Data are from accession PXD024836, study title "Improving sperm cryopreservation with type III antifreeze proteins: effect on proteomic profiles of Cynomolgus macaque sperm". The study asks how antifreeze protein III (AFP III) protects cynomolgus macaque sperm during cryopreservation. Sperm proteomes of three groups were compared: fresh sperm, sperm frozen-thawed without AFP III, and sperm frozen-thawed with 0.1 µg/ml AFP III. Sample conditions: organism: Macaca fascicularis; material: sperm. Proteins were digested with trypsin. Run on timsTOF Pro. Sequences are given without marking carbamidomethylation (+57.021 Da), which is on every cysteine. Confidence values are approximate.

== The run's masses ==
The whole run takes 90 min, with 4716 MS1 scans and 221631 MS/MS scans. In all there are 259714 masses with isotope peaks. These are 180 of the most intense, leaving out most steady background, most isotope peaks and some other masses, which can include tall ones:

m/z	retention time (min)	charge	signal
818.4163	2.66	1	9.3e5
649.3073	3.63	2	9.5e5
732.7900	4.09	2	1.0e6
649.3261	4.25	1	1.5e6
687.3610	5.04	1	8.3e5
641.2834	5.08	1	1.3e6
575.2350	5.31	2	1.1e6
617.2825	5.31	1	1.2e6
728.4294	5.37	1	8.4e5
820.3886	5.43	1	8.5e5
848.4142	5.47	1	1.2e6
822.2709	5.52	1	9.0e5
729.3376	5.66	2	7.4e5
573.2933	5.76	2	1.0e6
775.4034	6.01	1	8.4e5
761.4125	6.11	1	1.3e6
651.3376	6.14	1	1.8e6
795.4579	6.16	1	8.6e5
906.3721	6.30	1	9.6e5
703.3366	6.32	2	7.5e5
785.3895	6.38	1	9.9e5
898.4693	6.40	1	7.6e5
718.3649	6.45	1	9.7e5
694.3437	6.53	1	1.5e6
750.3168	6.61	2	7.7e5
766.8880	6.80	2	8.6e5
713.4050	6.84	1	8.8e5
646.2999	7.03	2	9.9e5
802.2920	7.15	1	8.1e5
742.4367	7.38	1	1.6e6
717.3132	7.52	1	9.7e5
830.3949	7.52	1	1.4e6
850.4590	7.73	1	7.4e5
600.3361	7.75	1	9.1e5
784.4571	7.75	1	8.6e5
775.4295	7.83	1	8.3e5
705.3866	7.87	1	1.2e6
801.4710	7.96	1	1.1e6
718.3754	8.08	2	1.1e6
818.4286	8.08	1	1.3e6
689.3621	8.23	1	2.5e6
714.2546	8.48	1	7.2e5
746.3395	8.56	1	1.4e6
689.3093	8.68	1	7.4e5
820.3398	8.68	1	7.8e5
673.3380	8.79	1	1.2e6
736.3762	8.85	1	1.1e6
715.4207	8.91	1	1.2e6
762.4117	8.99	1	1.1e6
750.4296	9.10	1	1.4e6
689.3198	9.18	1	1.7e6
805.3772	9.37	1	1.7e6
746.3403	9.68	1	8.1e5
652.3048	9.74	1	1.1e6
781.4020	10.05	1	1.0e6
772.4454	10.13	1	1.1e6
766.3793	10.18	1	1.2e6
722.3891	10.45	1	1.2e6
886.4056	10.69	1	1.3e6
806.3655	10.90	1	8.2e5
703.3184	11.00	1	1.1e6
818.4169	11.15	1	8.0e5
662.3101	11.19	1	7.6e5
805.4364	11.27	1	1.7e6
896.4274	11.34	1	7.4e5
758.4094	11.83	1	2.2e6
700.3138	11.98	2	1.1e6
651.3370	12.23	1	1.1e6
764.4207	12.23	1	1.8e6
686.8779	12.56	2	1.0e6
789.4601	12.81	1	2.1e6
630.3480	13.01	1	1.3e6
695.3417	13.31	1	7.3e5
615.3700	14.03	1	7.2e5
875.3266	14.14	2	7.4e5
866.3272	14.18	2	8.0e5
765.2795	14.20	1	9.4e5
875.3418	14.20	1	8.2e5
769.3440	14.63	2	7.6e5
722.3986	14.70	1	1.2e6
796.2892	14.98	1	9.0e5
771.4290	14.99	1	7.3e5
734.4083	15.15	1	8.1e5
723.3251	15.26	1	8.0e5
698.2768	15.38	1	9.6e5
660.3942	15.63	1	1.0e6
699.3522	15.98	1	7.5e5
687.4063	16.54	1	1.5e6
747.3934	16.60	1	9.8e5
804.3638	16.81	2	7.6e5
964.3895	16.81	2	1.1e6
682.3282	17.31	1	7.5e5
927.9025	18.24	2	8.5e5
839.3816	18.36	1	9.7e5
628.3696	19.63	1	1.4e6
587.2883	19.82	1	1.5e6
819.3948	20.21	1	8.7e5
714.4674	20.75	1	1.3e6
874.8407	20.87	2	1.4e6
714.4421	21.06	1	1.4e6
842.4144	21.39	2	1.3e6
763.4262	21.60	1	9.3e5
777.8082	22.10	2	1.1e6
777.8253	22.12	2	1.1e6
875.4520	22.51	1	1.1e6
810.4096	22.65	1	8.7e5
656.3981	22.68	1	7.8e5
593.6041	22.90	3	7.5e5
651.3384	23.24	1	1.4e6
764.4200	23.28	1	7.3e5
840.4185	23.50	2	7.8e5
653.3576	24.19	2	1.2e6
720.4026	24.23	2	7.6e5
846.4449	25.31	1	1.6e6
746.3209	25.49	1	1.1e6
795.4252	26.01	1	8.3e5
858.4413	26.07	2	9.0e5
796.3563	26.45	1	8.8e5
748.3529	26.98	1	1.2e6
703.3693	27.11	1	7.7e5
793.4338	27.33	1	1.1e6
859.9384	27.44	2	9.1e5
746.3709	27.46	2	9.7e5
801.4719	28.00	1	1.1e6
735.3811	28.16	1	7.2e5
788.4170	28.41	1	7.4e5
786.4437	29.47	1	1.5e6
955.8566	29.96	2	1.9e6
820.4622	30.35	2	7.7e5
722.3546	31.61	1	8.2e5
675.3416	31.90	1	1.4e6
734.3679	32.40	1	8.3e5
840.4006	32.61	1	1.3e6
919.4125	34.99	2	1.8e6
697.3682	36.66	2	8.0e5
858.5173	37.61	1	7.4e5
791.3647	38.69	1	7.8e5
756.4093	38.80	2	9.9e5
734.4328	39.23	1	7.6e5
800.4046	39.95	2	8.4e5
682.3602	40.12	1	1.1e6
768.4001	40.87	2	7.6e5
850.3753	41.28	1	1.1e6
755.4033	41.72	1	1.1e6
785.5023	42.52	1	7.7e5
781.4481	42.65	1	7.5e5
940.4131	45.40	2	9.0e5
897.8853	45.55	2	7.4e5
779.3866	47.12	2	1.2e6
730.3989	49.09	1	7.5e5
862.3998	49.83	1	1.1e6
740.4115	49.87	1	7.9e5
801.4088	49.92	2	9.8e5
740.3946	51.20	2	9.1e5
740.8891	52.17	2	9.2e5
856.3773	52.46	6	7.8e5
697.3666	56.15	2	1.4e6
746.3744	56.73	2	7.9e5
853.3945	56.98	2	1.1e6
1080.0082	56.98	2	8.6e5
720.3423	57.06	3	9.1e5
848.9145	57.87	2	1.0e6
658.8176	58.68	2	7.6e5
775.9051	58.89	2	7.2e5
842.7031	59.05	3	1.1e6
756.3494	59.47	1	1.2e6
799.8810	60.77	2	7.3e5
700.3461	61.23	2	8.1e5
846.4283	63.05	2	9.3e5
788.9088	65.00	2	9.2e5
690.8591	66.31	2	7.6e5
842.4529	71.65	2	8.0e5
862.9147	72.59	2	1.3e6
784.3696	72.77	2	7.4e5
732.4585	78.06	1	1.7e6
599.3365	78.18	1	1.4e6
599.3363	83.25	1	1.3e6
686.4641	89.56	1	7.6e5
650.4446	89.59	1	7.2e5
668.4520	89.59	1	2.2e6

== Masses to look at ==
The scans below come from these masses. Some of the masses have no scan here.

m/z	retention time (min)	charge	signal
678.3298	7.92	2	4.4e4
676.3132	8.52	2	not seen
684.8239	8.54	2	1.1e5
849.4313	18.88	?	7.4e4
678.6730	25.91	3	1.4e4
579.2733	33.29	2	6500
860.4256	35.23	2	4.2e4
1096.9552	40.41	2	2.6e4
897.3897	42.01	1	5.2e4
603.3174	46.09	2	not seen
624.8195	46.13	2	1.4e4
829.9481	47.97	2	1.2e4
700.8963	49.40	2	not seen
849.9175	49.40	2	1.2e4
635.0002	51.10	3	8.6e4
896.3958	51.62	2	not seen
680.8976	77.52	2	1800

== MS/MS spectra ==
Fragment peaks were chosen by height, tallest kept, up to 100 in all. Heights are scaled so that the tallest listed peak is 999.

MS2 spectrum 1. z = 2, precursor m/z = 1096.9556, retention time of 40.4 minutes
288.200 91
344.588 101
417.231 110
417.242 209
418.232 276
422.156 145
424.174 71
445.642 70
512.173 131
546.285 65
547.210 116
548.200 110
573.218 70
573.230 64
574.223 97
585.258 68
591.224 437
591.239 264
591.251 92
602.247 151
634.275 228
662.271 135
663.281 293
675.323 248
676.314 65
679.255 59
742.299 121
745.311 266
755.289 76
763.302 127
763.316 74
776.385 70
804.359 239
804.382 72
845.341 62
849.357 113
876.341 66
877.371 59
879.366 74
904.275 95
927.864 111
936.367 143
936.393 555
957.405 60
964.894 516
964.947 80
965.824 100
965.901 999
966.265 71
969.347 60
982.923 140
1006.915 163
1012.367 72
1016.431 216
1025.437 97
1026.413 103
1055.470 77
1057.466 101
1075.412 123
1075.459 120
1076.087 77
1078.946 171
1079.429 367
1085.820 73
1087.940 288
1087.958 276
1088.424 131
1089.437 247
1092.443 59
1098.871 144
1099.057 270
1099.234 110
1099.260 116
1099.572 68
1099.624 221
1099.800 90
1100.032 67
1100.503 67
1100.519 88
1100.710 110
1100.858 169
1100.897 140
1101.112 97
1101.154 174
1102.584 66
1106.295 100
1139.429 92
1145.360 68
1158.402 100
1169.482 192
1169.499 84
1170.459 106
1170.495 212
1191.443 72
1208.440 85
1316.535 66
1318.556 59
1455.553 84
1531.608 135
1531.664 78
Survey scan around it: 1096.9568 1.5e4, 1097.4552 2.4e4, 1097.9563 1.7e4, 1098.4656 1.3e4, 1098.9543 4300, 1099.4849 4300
Proposed sequence: YTGPGDATNFDSYEEEEIR (confidence 0.99)
Fragment matches:
288.200,y2
417.242,y3
422.156,int. YEE
546.285,y4
573.230,b6-H2O
585.258,y9^2
591.239,b6
634.275,a7
662.271,b7
675.323,y5
745.311,b8-H2O
763.316,b8
804.382,y6
877.371,b9
879.366,y15-NH3^2
927.864,y16-NH3^2
936.393,y16^2
964.894,y17^2
1006.915,y18-NH3^2
1087.958,precursor-H2O^2
1169.499,y9
1316.535,y10
1531.664,y12

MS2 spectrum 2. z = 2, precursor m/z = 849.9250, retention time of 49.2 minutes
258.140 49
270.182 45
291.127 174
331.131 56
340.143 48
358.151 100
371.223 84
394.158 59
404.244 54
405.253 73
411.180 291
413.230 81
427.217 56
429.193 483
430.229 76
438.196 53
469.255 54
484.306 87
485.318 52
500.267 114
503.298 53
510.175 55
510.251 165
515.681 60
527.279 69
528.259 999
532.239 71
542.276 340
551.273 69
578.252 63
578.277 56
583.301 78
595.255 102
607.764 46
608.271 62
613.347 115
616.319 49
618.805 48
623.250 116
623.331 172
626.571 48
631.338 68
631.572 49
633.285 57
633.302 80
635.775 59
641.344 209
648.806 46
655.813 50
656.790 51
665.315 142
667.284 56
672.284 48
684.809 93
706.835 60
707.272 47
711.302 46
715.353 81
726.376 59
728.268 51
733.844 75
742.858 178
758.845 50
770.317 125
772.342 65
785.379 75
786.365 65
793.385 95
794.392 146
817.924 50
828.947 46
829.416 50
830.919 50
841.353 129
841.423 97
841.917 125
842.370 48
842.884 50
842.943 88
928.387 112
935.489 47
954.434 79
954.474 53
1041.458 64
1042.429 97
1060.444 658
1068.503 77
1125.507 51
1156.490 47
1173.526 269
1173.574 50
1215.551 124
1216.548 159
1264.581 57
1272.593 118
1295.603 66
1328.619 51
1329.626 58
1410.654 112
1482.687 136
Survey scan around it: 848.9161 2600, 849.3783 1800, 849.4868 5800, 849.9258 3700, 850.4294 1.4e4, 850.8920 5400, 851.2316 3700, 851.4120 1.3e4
Proposed sequence: ITGVLM(+15.99)TDSDFVSAVK (confidence 0.75)
Fragment matches:
371.223,b4
404.244,y4
484.306,b5
608.271,y11^2
631.338,b6
655.813,y12-H2O^2
742.858,y14^2
793.385,y15^2
817.924,precursor-CH4SO^2
1068.503,y10
1295.603,b12
1328.619,y12
1329.626,y12 isotope
1410.654,y13-NH3

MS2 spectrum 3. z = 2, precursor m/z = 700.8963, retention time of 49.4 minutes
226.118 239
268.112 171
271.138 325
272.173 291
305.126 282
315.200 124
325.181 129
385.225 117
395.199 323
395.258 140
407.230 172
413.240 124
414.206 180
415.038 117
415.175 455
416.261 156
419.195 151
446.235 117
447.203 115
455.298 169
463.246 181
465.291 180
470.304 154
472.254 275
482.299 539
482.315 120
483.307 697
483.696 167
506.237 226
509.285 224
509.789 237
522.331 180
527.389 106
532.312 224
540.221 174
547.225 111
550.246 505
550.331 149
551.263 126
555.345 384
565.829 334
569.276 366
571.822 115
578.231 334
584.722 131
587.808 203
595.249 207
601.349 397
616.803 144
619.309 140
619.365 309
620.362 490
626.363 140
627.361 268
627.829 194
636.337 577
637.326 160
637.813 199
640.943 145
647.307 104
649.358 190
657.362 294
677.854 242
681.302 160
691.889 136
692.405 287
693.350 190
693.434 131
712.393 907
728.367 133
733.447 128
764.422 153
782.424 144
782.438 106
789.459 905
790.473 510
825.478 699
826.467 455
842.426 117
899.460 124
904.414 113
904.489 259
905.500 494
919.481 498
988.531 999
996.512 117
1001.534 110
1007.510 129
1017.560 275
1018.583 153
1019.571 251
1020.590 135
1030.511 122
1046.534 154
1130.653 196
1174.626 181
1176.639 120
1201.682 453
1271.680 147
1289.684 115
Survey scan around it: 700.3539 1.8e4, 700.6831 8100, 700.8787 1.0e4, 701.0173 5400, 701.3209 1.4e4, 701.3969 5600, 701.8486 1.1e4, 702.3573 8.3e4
Proposed sequence: AQALLDGLHPLPR (confidence 0.99)
Fragment matches:
271.138,b3
272.173,y2
465.291,y4-NH3
482.315,y4
509.285,y9^2
509.789,y9^2 isotope
565.829,y10^2
601.349,y11^2
619.365,y5
691.889,precursor-H2O^2
764.422,b8-H2O
782.438,b8
789.459,y7
904.489,y8
919.481,b9
1017.560,y9
1130.653,y10
1201.682,y11

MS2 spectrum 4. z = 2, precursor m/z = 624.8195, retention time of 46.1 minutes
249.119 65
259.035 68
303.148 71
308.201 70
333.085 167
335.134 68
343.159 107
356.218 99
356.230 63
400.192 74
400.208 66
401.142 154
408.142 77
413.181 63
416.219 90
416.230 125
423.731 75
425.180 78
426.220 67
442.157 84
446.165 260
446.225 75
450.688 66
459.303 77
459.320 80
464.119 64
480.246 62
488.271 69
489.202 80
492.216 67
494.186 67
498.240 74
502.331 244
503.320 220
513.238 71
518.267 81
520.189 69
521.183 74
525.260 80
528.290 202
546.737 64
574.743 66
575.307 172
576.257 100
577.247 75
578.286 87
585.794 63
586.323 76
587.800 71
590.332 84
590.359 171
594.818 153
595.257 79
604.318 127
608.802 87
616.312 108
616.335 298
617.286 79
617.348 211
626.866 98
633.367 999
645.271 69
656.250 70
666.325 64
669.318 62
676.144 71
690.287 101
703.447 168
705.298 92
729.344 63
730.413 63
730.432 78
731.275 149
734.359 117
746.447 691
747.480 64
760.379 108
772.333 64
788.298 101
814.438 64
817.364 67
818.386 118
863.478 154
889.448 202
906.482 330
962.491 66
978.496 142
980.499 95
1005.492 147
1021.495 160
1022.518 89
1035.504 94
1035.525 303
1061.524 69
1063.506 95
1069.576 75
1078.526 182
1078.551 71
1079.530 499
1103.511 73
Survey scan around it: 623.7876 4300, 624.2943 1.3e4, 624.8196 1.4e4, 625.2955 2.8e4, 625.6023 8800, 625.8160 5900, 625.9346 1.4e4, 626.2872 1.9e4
Proposed sequence: GLGDCIMK(+43.01)IAK (confidence 0.75); or GLGDCIMKIAK(+43.01) (confidence 0.15)
Too few site-determining ions to place the modification firmly.
Fragment matches (first sequence):
333.085,int. GDC
343.159,b4
416.230,int. IMK(+43.01)
446.165,int. LGDC
502.331,y4
520.189,int. DCIM
576.257,int. CIMK(+43.01)
587.800,y10-NH3^2
616.312,precursor-NH3^2
616.335,y5-NH3
633.367,y5
746.447,y6
889.448,y7-NH3
906.482,y7
1021.495,y8
1061.524,y9-NH3
1078.551,y9

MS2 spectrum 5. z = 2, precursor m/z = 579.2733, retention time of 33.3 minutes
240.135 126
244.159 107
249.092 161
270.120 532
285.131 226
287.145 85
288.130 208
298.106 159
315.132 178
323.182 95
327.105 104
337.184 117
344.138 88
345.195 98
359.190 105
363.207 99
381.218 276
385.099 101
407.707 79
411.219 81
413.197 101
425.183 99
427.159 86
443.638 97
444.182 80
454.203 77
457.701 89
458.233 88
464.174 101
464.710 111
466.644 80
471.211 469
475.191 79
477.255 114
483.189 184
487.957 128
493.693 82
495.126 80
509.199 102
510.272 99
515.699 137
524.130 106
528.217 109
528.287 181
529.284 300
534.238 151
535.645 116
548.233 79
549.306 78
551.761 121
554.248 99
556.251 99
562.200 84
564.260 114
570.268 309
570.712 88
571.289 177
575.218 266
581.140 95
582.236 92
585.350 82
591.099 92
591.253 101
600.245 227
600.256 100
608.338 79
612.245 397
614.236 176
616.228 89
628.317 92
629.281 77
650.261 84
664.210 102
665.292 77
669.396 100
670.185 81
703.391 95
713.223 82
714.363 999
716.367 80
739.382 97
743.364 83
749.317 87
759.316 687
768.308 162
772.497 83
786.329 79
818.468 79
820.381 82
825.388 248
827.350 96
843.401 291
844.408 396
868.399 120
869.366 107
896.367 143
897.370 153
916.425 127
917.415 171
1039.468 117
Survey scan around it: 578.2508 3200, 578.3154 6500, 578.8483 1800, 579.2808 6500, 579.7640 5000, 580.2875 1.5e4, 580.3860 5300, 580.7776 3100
Proposed sequence: QWEWFHPK (confidence 0.99)
Fragment matches:
244.159,y2
287.145,a2
363.207,y3-H2O
381.218,y3
413.197,y6-H2O^2
427.159,b3-NH3
444.182,b3
457.701,b6^2
471.211,int. WFH
510.272,y4-H2O
528.287,y4
570.268,precursor-H2O^2
600.245,int. EWFH
612.245,b4-H2O
714.363,y5
759.316,b5-H2O
825.388,y6-H2O
843.401,y6
896.367,b6-H2O
897.370,b6-NH3

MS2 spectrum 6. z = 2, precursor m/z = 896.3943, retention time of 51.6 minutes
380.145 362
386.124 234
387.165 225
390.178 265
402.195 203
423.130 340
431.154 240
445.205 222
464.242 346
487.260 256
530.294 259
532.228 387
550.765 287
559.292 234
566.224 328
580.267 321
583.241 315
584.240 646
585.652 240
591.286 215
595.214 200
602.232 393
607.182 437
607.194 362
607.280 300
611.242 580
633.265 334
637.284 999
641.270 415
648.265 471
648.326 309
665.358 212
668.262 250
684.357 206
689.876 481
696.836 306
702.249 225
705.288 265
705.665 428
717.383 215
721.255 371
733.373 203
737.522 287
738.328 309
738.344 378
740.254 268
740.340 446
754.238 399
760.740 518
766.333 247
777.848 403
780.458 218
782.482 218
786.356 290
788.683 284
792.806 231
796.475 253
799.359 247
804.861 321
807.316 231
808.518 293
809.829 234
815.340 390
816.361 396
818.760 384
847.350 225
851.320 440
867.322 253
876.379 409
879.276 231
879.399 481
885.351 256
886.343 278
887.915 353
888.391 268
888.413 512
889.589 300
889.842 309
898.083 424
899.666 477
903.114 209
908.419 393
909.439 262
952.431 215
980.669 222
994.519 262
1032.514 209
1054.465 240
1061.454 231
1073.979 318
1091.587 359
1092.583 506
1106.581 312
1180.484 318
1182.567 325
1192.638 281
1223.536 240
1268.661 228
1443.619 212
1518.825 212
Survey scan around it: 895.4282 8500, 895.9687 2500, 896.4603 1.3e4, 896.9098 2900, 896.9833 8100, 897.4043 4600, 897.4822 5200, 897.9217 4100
Proposed sequence: YGQDFCLGITGGFDNK (confidence 0.90)
Fragment matches:
580.267,y5
591.286,y11^2
611.242,b5
637.284,y6
738.344,y7
754.238,b6-NH3
777.848,y14-NH3^2
786.356,y14^2
867.322,b7-NH3
1054.465,b9
1443.619,y13

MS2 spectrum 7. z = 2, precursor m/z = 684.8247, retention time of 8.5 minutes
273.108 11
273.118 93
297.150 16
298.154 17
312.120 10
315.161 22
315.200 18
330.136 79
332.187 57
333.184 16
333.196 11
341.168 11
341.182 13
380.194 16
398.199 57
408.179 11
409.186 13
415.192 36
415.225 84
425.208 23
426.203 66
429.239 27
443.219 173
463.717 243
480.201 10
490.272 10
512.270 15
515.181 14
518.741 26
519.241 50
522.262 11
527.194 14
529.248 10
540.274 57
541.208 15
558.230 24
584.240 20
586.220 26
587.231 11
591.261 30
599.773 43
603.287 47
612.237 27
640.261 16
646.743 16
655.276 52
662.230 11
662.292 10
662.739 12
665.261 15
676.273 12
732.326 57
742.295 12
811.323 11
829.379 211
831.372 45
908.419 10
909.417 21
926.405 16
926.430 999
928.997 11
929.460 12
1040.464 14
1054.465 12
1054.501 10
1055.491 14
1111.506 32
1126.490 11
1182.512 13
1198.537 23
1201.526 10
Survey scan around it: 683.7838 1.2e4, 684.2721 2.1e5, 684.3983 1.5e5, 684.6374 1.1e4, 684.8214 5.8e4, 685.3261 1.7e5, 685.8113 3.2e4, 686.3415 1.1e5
Proposed sequence: GISGQPPEGCAAPK (confidence 0.99)
Fragment matches:
273.118,int. SGQ
297.150,b4-H2O
315.161,b4
315.200,y3
415.192,y8^2
415.225,a5
425.208,b5-H2O
443.219,b5
463.717,y9^2
518.741,y10-H2O^2
522.262,b6-H2O
540.274,b6
586.220,int. PEGCAA
591.261,y12-NH3^2
599.773,y12^2
603.287,y6
612.237,int. PPEGCA
732.326,y7
829.379,y8
908.419,y9-H2O
926.430,y9
1111.506,y11
1198.537,y12

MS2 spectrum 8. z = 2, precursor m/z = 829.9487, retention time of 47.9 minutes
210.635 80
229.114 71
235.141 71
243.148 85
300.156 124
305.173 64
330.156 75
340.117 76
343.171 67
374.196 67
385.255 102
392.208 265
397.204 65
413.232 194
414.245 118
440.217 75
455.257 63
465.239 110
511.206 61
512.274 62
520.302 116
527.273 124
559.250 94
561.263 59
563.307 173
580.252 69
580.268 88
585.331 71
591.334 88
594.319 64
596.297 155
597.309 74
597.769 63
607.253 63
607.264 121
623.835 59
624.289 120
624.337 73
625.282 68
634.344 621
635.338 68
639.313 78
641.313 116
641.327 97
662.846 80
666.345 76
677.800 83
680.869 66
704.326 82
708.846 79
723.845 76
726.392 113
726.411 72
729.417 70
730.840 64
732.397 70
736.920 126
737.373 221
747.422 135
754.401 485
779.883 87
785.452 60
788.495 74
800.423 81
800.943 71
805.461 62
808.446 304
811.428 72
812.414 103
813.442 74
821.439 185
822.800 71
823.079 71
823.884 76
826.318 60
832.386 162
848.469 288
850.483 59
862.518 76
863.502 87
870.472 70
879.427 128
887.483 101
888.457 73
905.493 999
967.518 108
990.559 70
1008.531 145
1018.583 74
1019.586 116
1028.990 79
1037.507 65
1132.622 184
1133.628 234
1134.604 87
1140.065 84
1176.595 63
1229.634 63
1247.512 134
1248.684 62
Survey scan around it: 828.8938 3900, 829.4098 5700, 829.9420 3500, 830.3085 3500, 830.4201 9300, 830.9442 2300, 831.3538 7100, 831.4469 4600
Proposed sequence: ADLINNLGTIAK(+43.01)SGTK (confidence 0.90)
Fragment matches:
229.114,int. DL
300.156,b3
305.173,y3
374.196,y4-H2O
392.208,y4
413.232,b4
455.257,int. LINN
527.273,b5
563.307,y5
623.835,y12^2
624.289,b6-NH3
624.337,y12^2 isotope
634.344,y6
641.327,b6
729.417,y7-H2O
736.920,y14^2
737.373,b7-NH3
747.422,y7
754.401,b7
811.428,b8
821.439,precursor-NH3^2
848.469,y8
887.483,y9-H2O
888.457,y9-NH3
905.493,y9
1008.531,b10-NH3
1018.583,y10
1132.622,y11
1133.628,y11 isotope
1229.634,y12-NH3

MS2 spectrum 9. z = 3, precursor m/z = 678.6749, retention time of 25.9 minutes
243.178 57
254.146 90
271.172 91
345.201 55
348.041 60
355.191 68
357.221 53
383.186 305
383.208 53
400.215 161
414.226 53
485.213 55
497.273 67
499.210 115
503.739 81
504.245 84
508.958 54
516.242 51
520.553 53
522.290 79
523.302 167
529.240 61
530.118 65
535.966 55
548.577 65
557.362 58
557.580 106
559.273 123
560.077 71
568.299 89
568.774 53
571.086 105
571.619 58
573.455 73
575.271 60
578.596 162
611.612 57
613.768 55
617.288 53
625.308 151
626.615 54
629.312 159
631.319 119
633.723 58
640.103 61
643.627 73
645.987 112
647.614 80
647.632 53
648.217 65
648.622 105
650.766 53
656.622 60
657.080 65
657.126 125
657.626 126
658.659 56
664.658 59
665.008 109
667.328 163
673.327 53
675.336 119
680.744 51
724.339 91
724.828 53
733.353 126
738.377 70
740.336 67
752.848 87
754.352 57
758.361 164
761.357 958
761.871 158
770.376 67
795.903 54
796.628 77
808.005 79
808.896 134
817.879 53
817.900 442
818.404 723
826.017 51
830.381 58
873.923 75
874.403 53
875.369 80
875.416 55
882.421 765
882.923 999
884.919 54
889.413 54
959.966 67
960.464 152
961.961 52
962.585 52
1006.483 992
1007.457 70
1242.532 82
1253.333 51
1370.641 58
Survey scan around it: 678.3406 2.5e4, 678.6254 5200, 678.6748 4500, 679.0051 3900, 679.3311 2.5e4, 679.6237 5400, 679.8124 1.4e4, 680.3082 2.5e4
Proposed sequence: VK(+43.01)EIGDTNKPGNTDFSIR (confidence 0.35)
Fragment matches:
243.178,a2
254.146,b2-NH3
271.172,b2
357.221,y3-H2O
383.186,b3-NH3
400.215,b3
667.328,b6-H2O
675.336,y12^2
724.339,y13-NH3^2
738.377,y6
752.848,y14-NH3^2
761.357,y14^2
808.896,y15-H2O^2
817.900,y15^2
818.404,y15^2 isotope
882.421,y16^2
882.923,y16^2 isotope
1006.483,y9

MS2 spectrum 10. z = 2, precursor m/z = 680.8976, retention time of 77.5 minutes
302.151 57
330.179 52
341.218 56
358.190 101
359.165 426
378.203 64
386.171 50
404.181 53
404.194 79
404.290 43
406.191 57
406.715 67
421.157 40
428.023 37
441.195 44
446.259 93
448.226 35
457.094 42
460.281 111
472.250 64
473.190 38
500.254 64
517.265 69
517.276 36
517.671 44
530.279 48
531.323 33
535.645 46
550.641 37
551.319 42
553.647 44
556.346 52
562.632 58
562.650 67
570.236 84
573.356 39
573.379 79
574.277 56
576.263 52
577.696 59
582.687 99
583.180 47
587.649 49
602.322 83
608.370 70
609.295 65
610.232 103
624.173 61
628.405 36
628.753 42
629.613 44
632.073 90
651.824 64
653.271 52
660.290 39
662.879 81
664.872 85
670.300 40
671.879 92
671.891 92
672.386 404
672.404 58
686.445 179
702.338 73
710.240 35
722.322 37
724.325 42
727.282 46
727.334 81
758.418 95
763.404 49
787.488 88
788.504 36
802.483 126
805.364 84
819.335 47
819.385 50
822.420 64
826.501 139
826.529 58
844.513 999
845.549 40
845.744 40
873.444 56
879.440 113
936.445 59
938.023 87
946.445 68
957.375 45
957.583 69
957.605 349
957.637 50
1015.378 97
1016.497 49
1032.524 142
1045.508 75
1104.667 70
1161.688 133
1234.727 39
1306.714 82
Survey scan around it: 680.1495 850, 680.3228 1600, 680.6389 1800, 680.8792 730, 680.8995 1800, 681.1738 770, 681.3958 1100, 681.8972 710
Proposed sequence: QAGFIGTLLSVVR (confidence 0.99)
Fragment matches:
404.194,b4
460.281,y4
500.254,b5-NH3
517.276,b5
556.346,y5-NH3
573.379,y5
608.370,y12-NH3^2
671.891,precursor-H2O^2
672.386,precursor-NH3^2
686.445,y6
787.488,y7
826.501,y8-H2O
844.513,y8
957.605,y9
1104.667,y10
1161.688,y11

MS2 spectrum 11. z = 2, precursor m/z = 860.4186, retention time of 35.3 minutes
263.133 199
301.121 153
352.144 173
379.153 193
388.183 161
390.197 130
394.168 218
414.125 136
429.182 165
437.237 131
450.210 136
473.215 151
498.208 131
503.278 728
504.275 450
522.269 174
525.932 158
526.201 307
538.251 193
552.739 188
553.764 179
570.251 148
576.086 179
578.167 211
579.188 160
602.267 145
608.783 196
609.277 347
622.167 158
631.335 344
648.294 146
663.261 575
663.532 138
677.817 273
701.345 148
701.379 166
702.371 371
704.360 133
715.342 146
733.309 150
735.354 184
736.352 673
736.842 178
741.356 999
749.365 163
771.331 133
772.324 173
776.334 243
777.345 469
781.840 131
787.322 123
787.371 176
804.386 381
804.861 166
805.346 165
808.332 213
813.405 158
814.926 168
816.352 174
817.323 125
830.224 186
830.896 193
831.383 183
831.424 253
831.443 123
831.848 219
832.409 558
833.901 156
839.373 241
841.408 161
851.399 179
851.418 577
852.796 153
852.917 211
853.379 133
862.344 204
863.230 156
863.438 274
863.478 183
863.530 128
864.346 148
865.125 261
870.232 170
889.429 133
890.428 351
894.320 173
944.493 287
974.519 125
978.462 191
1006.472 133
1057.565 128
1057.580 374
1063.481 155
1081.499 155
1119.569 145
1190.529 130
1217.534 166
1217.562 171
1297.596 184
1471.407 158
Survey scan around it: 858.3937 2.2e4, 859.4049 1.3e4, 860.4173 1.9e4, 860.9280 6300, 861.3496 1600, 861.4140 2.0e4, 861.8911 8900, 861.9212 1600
Proposed sequence: IHCDHLIEAQLGGEK (confidence 0.99)
Fragment matches:
390.197,y4
498.208,a4
503.278,y5
526.201,b4
609.277,b10^2
631.335,y6
663.261,b5
702.371,y7
735.354,y13^2
776.334,b6
787.371,b14^2
813.405,y8-H2O
831.424,y8
851.418,precursor-H2O^2
889.429,b7
944.493,y9
1057.580,y10
1217.562,b10

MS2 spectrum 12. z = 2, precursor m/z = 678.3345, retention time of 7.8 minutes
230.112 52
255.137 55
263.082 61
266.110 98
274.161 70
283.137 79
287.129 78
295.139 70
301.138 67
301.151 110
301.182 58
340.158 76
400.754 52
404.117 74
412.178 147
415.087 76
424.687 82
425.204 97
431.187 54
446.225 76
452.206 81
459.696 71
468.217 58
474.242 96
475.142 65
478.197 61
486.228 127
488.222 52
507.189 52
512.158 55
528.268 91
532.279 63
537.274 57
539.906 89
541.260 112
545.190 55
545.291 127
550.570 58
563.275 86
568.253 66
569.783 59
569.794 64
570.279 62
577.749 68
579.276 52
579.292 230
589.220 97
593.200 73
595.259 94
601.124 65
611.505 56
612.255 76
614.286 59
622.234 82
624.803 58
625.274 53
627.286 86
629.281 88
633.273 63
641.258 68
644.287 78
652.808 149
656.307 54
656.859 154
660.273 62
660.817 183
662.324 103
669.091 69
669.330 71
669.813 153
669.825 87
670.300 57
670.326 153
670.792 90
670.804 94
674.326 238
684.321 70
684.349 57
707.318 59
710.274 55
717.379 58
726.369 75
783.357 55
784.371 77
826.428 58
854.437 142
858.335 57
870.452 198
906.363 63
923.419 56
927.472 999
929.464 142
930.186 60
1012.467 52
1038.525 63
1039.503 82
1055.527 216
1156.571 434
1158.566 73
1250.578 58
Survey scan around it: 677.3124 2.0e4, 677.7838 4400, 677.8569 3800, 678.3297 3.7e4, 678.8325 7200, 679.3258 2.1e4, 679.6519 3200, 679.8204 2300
Proposed sequence: AQTQGPVEAETPK (confidence 0.99)
Fragment matches:
283.137,b3-H2O
301.151,b3
412.178,b4-NH3
468.217,b5-H2O
486.228,b5
528.268,y10^2
545.291,y5
569.794,y11-H2O^2
570.279,y11-NH3^2
669.330,precursor-H2O^2
669.825,precursor-NH3^2
674.326,y6
870.452,y8
927.472,y9
1055.527,y10
1156.571,y11

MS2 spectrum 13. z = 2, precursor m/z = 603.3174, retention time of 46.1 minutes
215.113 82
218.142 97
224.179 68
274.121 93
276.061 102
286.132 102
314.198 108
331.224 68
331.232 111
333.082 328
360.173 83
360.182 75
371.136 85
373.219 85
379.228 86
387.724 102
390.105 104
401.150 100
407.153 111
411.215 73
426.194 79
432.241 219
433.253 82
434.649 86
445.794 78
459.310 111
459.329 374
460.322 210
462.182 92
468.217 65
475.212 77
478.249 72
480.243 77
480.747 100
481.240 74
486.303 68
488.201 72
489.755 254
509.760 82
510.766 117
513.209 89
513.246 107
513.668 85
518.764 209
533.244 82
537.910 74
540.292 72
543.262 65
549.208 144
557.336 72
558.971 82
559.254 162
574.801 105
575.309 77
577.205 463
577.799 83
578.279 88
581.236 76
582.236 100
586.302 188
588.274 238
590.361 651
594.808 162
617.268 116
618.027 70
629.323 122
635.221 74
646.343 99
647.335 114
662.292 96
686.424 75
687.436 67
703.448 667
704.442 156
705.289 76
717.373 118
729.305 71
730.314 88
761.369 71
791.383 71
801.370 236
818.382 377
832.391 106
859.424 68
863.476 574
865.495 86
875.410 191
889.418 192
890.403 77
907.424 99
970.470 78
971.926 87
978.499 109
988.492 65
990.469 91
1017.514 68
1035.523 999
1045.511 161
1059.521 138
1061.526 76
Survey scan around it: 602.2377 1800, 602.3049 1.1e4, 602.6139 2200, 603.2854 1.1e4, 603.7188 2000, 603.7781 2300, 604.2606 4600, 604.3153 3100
Proposed sequence: GLGDCIMKIAK (confidence 0.99)
Fragment matches:
331.232,y3
333.082,int. GDC
432.241,y7^2
459.329,y4
480.747,y8-H2O^2
481.240,y8-NH3^2
486.303,int. IMKI
489.755,y8^2
509.760,y9-NH3^2
574.801,y10^2
590.361,y5
594.808,precursor-NH3^2
686.424,y6-NH3
703.448,y6
729.305,b7-H2O
863.476,y7
875.410,b8
970.470,b9-H2O
978.499,y8
988.492,b9
1017.514,y9-H2O
1035.523,y9
1059.521,b10

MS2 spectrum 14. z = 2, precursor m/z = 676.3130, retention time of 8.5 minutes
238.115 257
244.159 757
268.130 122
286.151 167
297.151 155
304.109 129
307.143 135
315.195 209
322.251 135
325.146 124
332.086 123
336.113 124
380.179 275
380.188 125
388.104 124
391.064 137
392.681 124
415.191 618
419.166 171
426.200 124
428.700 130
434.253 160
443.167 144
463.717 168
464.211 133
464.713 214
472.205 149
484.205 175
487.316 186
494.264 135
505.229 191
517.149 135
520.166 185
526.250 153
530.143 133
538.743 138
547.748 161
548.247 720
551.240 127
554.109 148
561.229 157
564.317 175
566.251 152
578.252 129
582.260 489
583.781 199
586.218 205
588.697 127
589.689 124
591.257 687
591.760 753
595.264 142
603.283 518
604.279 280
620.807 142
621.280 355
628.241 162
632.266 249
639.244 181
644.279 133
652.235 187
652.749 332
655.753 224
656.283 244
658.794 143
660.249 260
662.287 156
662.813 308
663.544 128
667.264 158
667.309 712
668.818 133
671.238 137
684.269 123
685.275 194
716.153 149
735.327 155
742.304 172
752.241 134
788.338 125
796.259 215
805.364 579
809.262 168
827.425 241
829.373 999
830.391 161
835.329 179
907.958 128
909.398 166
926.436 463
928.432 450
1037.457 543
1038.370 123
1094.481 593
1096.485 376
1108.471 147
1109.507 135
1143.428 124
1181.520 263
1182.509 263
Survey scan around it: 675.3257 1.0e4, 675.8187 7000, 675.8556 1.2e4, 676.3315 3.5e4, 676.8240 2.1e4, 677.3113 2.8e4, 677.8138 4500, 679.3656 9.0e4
Against scan 7, the neutral mass is about 17.02 Da lighter. Shared peaks include that scan's y3, y6, y8, y8^2, y9 and y9^2. Moved by the same mass, divided by the ion's charge: that scan's b5 to 426.200, y11 to 1094.481, y12 to 1181.520, y12^2 to 591.257.
Proposed sequence: GISGQ(-17.03)PPEGCAAPK (confidence 0.75)
Fragment matches:
244.159,y2
297.151,b4-H2O
315.195,y3
415.191,y8^2
426.200,b5
463.717,y9^2
505.229,b6-H2O
538.743,y11-H2O^2
547.748,y11^2
582.260,y12-H2O^2
586.218,int. PEGCAA
591.257,y12^2
591.760,y12^2 isotope
603.283,y6
667.309,precursor-H2O^2
788.338,b9-H2O
829.373,y8
909.398,y9-NH3
926.436,y9
1037.457,y10
1094.481,y11
1108.471,b12
1181.520,y12

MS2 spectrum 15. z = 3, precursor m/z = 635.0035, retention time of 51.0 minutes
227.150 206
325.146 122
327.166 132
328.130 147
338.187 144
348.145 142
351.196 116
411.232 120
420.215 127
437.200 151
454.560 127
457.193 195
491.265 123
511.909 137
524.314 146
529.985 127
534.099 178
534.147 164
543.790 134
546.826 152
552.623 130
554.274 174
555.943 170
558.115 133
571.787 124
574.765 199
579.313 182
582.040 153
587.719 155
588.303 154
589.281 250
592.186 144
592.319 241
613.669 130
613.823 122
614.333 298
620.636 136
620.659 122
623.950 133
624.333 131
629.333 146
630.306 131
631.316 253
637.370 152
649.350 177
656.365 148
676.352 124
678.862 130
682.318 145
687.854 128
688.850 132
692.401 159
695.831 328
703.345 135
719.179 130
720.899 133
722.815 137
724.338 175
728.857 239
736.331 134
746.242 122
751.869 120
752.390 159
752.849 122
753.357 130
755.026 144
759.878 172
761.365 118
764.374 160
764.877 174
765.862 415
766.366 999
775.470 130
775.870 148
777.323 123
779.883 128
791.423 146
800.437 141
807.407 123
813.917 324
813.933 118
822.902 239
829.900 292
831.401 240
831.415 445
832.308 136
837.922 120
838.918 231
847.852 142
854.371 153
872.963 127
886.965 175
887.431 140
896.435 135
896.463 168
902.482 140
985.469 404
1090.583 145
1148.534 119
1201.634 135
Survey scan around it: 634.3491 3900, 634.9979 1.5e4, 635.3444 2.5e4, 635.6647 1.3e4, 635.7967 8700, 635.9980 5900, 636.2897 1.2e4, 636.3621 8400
Proposed sequence: no confident match

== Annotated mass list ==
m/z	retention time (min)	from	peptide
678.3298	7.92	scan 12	AQTQGPVEAETPK
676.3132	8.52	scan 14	GISGQ(-17.03)PPEGCAAPK (uncertain)
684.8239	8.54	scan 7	GISGQPPEGCAAPK
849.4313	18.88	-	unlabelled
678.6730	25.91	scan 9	VK(+43.01)EIGDTNKPGNTDFSIR (only a guess)
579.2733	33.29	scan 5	QWEWFHPK
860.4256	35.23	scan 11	IHCDHLIEAQLGGEK
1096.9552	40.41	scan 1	YTGPGDATNFDSYEEEEIR
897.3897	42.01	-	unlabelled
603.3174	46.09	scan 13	GLGDCIMKIAK
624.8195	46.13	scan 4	GLGDCIMK(+43.01)IAK (site uncertain)
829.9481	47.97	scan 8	ADLINNLGTIAK(+43.01)SGTK
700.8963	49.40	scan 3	AQALLDGLHPLPR
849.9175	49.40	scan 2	ITGVLM(+15.99)TDSDFVSAVK (uncertain)
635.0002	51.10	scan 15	unlabelled
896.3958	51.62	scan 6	YGQDFCLGITGGFDNK
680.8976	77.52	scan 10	QAGFIGTLLSVVR